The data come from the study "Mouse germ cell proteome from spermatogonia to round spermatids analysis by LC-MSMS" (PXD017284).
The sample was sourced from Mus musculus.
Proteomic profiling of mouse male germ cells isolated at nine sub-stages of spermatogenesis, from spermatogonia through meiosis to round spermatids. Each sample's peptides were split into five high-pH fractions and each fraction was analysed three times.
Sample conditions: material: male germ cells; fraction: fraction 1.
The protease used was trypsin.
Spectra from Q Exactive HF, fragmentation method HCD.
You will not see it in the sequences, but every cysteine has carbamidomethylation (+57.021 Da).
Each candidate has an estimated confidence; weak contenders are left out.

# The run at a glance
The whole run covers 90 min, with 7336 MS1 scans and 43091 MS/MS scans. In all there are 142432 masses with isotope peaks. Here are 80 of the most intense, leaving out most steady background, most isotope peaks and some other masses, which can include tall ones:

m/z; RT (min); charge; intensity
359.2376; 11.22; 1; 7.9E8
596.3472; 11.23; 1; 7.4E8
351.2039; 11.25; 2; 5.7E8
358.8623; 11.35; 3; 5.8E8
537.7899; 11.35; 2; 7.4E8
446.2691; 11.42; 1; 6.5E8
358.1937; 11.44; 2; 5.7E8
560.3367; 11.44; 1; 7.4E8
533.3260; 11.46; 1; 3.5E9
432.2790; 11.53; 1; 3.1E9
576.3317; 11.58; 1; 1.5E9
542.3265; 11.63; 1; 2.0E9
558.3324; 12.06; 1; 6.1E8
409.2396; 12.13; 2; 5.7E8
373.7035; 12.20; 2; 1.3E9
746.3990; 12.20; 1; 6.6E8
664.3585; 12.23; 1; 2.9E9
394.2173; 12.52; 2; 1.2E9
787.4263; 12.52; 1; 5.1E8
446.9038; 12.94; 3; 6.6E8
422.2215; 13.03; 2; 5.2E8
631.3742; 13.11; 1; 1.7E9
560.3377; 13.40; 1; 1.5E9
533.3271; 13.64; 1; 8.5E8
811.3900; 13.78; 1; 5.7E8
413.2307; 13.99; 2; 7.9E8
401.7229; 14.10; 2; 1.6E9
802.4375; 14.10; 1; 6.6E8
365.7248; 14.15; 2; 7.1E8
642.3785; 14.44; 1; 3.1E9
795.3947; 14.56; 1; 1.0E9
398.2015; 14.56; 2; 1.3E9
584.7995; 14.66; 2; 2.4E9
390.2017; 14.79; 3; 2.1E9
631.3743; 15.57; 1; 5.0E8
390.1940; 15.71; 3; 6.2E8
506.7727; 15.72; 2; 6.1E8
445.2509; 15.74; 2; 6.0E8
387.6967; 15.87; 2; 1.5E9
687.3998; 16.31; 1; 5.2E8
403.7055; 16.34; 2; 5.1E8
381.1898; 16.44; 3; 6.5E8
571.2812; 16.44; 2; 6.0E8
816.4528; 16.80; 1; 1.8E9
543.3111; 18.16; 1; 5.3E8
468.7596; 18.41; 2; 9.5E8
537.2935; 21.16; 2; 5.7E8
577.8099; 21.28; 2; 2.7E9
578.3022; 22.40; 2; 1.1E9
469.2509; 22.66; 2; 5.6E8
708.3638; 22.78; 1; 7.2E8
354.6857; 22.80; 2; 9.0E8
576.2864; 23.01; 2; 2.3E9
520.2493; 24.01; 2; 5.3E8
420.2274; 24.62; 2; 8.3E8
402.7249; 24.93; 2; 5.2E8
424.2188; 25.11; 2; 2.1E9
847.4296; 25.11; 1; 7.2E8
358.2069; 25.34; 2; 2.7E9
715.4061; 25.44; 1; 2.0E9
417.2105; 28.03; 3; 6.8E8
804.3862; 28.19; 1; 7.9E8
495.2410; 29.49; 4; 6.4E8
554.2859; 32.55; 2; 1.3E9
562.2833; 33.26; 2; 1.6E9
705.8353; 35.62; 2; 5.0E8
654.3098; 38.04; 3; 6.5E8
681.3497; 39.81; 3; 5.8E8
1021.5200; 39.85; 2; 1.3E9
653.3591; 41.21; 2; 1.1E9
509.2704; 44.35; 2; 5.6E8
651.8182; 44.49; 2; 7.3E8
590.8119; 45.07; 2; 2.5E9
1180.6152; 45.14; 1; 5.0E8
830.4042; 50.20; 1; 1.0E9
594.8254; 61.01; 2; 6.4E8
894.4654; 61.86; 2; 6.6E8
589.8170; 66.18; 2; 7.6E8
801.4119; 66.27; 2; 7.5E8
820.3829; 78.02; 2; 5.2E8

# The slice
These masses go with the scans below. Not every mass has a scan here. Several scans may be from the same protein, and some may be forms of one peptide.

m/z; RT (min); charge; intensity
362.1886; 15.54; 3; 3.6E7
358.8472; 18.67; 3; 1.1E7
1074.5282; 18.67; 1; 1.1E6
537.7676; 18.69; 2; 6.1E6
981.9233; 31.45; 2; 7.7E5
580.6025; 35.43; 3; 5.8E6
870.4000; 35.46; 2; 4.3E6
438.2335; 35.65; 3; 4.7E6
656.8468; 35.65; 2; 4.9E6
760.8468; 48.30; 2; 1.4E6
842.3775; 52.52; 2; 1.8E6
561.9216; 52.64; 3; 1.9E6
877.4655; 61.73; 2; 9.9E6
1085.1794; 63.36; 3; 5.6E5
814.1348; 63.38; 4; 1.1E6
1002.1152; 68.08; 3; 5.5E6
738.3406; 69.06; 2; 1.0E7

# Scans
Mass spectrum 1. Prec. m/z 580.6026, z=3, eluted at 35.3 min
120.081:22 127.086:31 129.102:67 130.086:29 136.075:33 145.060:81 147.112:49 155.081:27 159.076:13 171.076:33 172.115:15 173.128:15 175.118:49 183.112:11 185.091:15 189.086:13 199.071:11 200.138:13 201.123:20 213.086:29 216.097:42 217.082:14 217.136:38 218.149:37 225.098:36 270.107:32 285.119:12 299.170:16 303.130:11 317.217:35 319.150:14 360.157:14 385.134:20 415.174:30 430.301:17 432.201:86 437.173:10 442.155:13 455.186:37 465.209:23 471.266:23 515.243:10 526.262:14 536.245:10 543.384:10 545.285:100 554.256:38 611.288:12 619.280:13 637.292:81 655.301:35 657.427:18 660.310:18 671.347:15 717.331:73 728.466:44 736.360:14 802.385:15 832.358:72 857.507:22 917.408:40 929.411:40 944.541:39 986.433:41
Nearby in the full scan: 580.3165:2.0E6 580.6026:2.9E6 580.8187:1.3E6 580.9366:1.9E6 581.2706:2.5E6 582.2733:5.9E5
Candidate: HSTEVTVGPDGDLPCR (prob. 0.99)
From: Protein arginine N-methyltransferase 7 (Prmt7, Q922X9)
Peak assignments: [(175.12, "y1"), (432.20, "y3"), (545.29, "y4"), (660.31, "y5"), (717.33, "y6"), (832.36, "y7"), (929.41, "y8"), (465.21, "y8^2"), (986.43, "y9"), (225.10, "b2"), (455.19, "b4"), (554.26, "b5"), (655.30, "b6"), (415.17, "y3-NH3"), (437.17, "b4-H2O"), (536.25, "b5-H2O"), (637.29, "b6-H2O"), (319.15, "b6-H2O^2"), (736.36, "b7-H2O"), (526.26, "a5"), (127.09, "GP-CO internal"), (155.08, "GP internal"), (171.08, "ST-H2O internal"), (173.13, "VT-CO internal"), (183.11, "VT-H2O internal"), (185.09, "PD-CO internal"), (189.09, "ST internal"), (201.12, "VT internal"), (213.09, "PD internal"), (270.11, "GPD internal"), (385.13, "PDGD internal")]

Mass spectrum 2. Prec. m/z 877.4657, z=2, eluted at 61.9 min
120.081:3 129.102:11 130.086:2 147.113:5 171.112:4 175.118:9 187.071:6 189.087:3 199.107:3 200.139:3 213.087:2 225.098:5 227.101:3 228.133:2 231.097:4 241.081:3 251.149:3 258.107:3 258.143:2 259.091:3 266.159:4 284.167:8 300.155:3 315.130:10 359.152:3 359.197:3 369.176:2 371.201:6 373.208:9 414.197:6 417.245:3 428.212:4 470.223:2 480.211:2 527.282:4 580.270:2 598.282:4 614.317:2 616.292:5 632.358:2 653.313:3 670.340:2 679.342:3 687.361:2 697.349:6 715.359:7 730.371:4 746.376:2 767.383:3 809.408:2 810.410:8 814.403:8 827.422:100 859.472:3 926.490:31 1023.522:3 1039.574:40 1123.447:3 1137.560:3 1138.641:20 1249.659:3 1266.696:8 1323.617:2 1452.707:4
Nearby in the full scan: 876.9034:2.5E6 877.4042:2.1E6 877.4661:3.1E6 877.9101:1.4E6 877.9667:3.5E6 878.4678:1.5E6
Candidate: TSLGEQVIVPPSELER (prob. 0.99)
From: Protein arginine N-methyltransferase 7 (Prmt7, Q922X9)
Peak assignments: [(175.12, "y1"), (417.25, "y3"), (730.37, "y6"), (827.42, "y7"), (926.49, "y8"), (1039.57, "y9"), (1138.64, "y10"), (1266.70, "y11"), (189.09, "b2"), (616.29, "b6"), (715.36, "b7"), (809.41, "y7-H2O"), (470.22, "b5-H2O"), (598.28, "b6-H2O"), (697.35, "b7-H2O"), (687.36, "a7"), (171.11, "LG internal"), (187.07, "GE internal"), (200.14, "QV-CO internal"), (228.13, "QV internal"), (258.11, "EQ internal"), (258.14, "SLG internal"), (300.16, "LGE internal"), (315.13, "GEQ internal"), (414.20, "GEQV internal"), (428.21, "LGEQ internal"), (653.31, "PPSELE internal")]

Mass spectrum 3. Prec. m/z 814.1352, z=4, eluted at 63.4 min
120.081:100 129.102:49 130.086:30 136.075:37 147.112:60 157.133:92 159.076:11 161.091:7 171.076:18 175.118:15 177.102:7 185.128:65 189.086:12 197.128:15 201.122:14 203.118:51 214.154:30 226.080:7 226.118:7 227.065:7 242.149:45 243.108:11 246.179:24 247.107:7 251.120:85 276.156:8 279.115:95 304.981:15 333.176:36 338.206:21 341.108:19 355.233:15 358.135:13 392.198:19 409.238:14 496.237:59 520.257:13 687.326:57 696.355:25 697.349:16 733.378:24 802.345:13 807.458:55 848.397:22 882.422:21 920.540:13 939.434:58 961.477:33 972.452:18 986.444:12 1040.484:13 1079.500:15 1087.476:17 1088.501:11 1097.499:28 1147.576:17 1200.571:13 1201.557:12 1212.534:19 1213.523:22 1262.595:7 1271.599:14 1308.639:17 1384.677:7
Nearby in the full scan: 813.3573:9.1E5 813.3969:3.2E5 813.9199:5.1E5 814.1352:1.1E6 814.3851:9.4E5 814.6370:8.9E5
Candidate: ALLGFSSDVTDREDDKNQDSVIN(+0.98)GTEAEVK (prob. 0.85)
From: Striatin (Strn, O55106)
Peak assignments: [(147.11, "y1"), (246.18, "y2"), (733.38, "y7"), (848.40, "y8"), (961.48, "y9"), (1147.58, "y11"), (1262.60, "y12"), (185.13, "b2"), (355.23, "b4"), (696.36, "b13^2"), (1097.50, "b20^2"), (129.10, "y1-H2O"), (130.09, "y1-NH3"), (687.33, "b13-H2O^2"), (1088.50, "b20-H2O^2"), (157.13, "a2"), (358.14, "NQD internal"), (120.08, "immonium F")]

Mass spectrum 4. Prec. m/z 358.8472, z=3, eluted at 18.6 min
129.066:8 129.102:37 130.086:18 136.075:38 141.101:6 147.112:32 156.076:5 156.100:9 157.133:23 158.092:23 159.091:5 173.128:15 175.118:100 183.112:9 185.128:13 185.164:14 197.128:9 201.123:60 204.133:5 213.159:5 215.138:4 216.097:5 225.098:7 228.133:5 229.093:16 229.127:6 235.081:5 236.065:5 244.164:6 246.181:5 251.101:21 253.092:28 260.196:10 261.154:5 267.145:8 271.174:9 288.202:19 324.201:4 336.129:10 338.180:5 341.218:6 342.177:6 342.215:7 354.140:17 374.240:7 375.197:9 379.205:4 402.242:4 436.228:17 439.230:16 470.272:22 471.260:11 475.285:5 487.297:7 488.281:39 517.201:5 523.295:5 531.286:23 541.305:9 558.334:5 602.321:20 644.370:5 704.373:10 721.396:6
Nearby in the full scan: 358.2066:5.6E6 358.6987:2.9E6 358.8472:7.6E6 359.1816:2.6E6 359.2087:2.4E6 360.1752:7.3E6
Candidate: TDHYAQALR (prob. 0.99)
From: Protein arginine N-methyltransferase 7 (Prmt7, Q922X9)
Peak assignments: [(175.12, "y1"), (288.20, "y2"), (487.30, "y4"), (558.33, "y5"), (721.40, "y6"), (354.14, "b3"), (517.20, "b4"), (158.09, "y1-NH3"), (271.17, "y2-NH3"), (342.22, "y3-NH3"), (470.27, "y4-NH3"), (541.31, "y5-NH3"), (704.37, "y6-NH3"), (336.13, "b3-H2O"), (136.08, "immonium Y")]

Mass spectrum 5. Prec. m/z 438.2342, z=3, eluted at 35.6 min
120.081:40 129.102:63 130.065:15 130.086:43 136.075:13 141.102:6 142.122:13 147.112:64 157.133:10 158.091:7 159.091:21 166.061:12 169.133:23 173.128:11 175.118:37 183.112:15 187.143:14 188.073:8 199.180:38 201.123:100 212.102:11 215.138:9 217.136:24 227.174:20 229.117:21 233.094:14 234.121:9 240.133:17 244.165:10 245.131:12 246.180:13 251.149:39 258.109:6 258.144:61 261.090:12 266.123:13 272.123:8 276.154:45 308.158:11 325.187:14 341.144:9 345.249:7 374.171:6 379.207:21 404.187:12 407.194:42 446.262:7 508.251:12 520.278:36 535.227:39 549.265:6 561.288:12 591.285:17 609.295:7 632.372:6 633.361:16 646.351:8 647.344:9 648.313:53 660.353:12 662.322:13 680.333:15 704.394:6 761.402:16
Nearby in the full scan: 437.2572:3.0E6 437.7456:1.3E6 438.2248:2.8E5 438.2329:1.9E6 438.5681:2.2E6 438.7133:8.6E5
Candidate: IHQETALLMEK (prob. 0.99)
From: Ubiquitin carboxyl-terminal hydrolase 8 (Usp8, Q80U87)
Peak assignments: [(147.11, "y1"), (276.15, "y2"), (407.19, "y3"), (520.28, "y4"), (633.36, "y5"), (704.39, "y6"), (251.15, "b2"), (379.21, "b3"), (508.25, "b4"), (609.30, "b5"), (680.33, "b6"), (129.10, "y1-H2O"), (130.09, "y1-NH3"), (258.14, "y2-H2O"), (591.29, "b5-H2O"), (662.32, "b6-H2O"), (374.17, "LME internal")]

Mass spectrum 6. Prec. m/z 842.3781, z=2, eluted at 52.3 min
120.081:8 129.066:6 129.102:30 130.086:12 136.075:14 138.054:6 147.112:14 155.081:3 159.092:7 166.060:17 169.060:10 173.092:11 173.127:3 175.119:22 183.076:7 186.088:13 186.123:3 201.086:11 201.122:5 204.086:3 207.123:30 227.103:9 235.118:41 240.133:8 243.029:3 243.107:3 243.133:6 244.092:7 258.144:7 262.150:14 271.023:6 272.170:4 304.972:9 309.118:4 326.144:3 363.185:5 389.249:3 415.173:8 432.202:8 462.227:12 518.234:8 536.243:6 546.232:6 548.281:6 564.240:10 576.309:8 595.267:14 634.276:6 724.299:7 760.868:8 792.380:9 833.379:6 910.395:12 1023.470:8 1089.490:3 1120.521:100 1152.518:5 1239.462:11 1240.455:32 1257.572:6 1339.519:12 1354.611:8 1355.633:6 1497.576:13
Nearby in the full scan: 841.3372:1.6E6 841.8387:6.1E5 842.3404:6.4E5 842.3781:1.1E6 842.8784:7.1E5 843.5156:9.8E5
Candidate: EAEPHPLWEYPCR (prob. 0.99)
From: Protein arginine N-methyltransferase 7 (Prmt7, Q922X9)
Peak assignments: [(175.12, "y1"), (432.20, "y3"), (595.27, "y4"), (724.30, "y5"), (910.40, "y6"), (1023.47, "y7"), (1120.52, "y8"), (1257.57, "y9"), (1354.61, "y10"), (201.09, "b2"), (564.24, "b5"), (1089.49, "b9"), (415.17, "y3-NH3"), (183.08, "b2-H2O"), (546.23, "b5-H2O"), (536.24, "b9-H2O^2"), (173.09, "a2"), (833.38, "p-H2O^2"), (136.08, "immonium Y"), (159.09, "immonium W")]

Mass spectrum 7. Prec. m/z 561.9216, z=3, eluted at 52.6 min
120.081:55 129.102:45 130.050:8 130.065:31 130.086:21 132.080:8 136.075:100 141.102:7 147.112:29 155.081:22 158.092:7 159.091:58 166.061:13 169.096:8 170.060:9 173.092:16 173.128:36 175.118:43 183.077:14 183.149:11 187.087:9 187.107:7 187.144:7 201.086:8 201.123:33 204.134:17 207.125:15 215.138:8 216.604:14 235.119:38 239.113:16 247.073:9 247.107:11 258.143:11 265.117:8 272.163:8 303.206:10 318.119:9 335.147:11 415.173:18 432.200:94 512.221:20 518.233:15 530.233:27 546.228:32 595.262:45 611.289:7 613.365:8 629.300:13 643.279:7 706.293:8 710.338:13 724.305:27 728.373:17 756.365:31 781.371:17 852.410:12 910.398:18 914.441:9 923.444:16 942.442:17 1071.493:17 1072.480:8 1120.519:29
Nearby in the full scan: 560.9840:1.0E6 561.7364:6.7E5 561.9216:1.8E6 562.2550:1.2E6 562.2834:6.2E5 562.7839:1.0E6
The same neutral mass as scan 6, in a different charge state and at about the same time. Shared peaks include that scan's b2, y1, y3, y4, y5 and y8.
Candidate: EAEPHPLWEYPCR (prob. 0.99)
From: Protein arginine N-methyltransferase 7 (Prmt7, Q922X9)
Peak assignments: [(175.12, "y1"), (335.15, "y2"), (432.20, "y3"), (216.60, "y3^2"), (595.26, "y4"), (724.31, "y5"), (1120.52, "y8"), (201.09, "b2"), (158.09, "y1-NH3"), (318.12, "y2-NH3"), (415.17, "y3-NH3"), (706.29, "y5-H2O"), (183.08, "b2-H2O"), (546.23, "b5-H2O"), (643.28, "b6-H2O"), (756.37, "b7-H2O"), (942.44, "b8-H2O"), (1071.49, "b9-H2O"), (173.09, "a2"), (207.13, "PH-CO internal"), (235.12, "PH internal"), (136.08, "immonium Y"), (159.09, "immonium W")]

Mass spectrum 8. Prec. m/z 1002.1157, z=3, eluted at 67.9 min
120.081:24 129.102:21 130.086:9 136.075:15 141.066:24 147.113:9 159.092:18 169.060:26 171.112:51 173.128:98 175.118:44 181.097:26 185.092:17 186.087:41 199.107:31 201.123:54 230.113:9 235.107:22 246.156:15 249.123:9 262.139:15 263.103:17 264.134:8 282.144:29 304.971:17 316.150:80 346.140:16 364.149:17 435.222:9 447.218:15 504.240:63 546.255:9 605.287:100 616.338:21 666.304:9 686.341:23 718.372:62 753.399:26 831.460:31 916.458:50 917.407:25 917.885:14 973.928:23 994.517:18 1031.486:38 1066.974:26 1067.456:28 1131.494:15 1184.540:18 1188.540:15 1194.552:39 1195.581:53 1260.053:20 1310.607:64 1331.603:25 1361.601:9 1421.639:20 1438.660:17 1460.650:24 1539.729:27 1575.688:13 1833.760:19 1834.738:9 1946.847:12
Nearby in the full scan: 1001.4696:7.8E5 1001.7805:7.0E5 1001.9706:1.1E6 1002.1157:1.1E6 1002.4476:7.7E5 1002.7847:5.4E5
Candidate: ANPTTGSLEWLEEDEHYDYHQEIAR picked at isotope +1 (prob. 0.99)
From: Protein arginine N-methyltransferase 7 (Prmt7, Q922X9)
Peak assignments: [(175.12, "y1"), (246.16, "y2"), (616.34, "y5"), (753.40, "y6"), (916.46, "y7"), (1031.49, "y8"), (1194.55, "y9"), (1331.60, "y10"), (666.30, "y10^2"), (1460.65, "y11"), (1575.69, "y12"), (1833.76, "y14"), (1946.85, "y15"), (973.93, "y15^2"), (1066.97, "y16^2"), (1131.49, "y17^2"), (1260.05, "y20^2"), (186.09, "b2"), (169.06, "b2-NH3"), (136.08, "immonium Y"), (159.09, "immonium W")]

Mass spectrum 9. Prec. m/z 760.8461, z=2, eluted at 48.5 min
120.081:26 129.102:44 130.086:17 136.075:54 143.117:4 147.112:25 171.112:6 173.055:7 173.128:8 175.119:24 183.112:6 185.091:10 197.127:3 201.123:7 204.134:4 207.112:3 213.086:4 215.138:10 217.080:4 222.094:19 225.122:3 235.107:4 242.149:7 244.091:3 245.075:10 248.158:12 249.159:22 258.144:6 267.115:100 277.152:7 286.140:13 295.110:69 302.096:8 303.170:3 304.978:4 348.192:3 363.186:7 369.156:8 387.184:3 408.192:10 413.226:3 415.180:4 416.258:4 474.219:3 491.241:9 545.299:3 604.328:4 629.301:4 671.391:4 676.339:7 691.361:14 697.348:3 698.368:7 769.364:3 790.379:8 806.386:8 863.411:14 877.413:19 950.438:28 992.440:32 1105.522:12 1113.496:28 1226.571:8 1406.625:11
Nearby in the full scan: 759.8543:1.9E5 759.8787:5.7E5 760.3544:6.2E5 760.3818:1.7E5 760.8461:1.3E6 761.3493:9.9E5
Candidate: MYIYSGN(+0.98)SLQDTK (prob. 0.99)
From: Phagosome assembly factor 1 (Phaf1, Q922R1)
Peak assignments: [(147.11, "y1"), (248.16, "y2"), (363.19, "y3"), (491.24, "y4"), (604.33, "y5"), (691.36, "y6"), (806.39, "y7"), (863.41, "y8"), (950.44, "y9"), (1113.50, "y10"), (1226.57, "y11"), (295.11, "b2"), (408.19, "b3"), (129.10, "y1-H2O"), (130.09, "y1-NH3"), (474.22, "y4-NH3"), (267.12, "a2"), (173.06, "GN(+0.98) internal"), (173.13, "SL-CO internal"), (183.11, "SL-H2O internal"), (201.12, "SL internal"), (217.08, "DT internal"), (242.15, "LQ internal"), (244.09, "QD internal"), (249.16, "YI-CO internal"), (277.15, "YI internal"), (136.08, "immonium Y")]

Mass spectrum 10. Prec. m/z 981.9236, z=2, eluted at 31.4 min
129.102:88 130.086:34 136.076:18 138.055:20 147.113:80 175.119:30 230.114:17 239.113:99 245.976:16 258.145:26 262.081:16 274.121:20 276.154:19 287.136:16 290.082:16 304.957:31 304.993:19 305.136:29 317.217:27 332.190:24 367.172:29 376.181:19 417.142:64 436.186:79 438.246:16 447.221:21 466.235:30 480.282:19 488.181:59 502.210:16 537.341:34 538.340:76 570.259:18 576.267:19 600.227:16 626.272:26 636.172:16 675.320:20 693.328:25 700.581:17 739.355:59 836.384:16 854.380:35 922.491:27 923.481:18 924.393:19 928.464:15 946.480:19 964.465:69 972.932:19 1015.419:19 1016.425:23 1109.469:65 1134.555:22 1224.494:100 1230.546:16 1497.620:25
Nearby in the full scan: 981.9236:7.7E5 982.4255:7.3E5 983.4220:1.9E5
Candidate: HTQVCIN(+0.98)GQCAGSICEK (prob. 0.99)
From: Disintegrin and metalloproteinase domain-containing protein 10 (Adam10, O35598)
Peak assignments: [(147.11, "y1"), (276.15, "y2"), (436.19, "y3"), (693.33, "y6"), (924.39, "y8"), (1109.47, "y10"), (1224.49, "y11"), (1497.62, "y13"), (239.11, "b2"), (367.17, "b3"), (466.24, "b4"), (626.27, "b5"), (739.36, "b6"), (854.38, "b7"), (129.10, "y1-H2O"), (130.09, "y1-NH3"), (258.15, "y2-H2O"), (675.32, "y6-H2O"), (438.25, "a4"), (972.93, "p-H2O^2"), (230.11, "TQ internal"), (274.12, "CI internal"), (290.08, "CE internal")]

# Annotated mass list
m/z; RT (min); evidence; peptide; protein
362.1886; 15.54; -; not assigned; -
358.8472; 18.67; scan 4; TDHYAQALR; Prmt7
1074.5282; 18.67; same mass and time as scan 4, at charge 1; TDHYAQALR; Prmt7
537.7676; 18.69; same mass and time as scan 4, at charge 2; TDHYAQALR; Prmt7
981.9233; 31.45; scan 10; HTQVCIN(+0.98)GQCAGSICEK; Adam10
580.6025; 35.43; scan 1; HSTEVTVGPDGDLPCR; Prmt7
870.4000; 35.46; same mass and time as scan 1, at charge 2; HSTEVTVGPDGDLPCR; Prmt7
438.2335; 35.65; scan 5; IHQETALLMEK; Usp8
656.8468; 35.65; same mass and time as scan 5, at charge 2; IHQETALLMEK; Usp8
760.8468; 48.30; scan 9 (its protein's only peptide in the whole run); MYIYSGN(+0.98)SLQDTK; Phaf1 (rests on one peptide)
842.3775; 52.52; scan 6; EAEPHPLWEYPCR; Prmt7
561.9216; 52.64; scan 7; EAEPHPLWEYPCR; Prmt7
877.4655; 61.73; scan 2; TSLGEQVIVPPSELER; Prmt7
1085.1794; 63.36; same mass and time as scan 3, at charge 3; ALLGFSSDVTDREDDKNQDSVIN(+0.98)GTEAEVK; Strn
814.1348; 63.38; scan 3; ALLGFSSDVTDREDDKNQDSVIN(+0.98)GTEAEVK; Strn
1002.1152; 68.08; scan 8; ANPTTGSLEWLEEDEHYDYHQEIAR picked at isotope +1; Prmt7
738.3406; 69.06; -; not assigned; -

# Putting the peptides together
- Scans 1, 2, 4, 6, 7 and 8: 5 peptides of Protein arginine N-methyltransferase 7 (Prmt7, Q922X9). These scans cover residues 8-32, 122-137, 203-218, 388-396 and 560-572 of its 692 residues.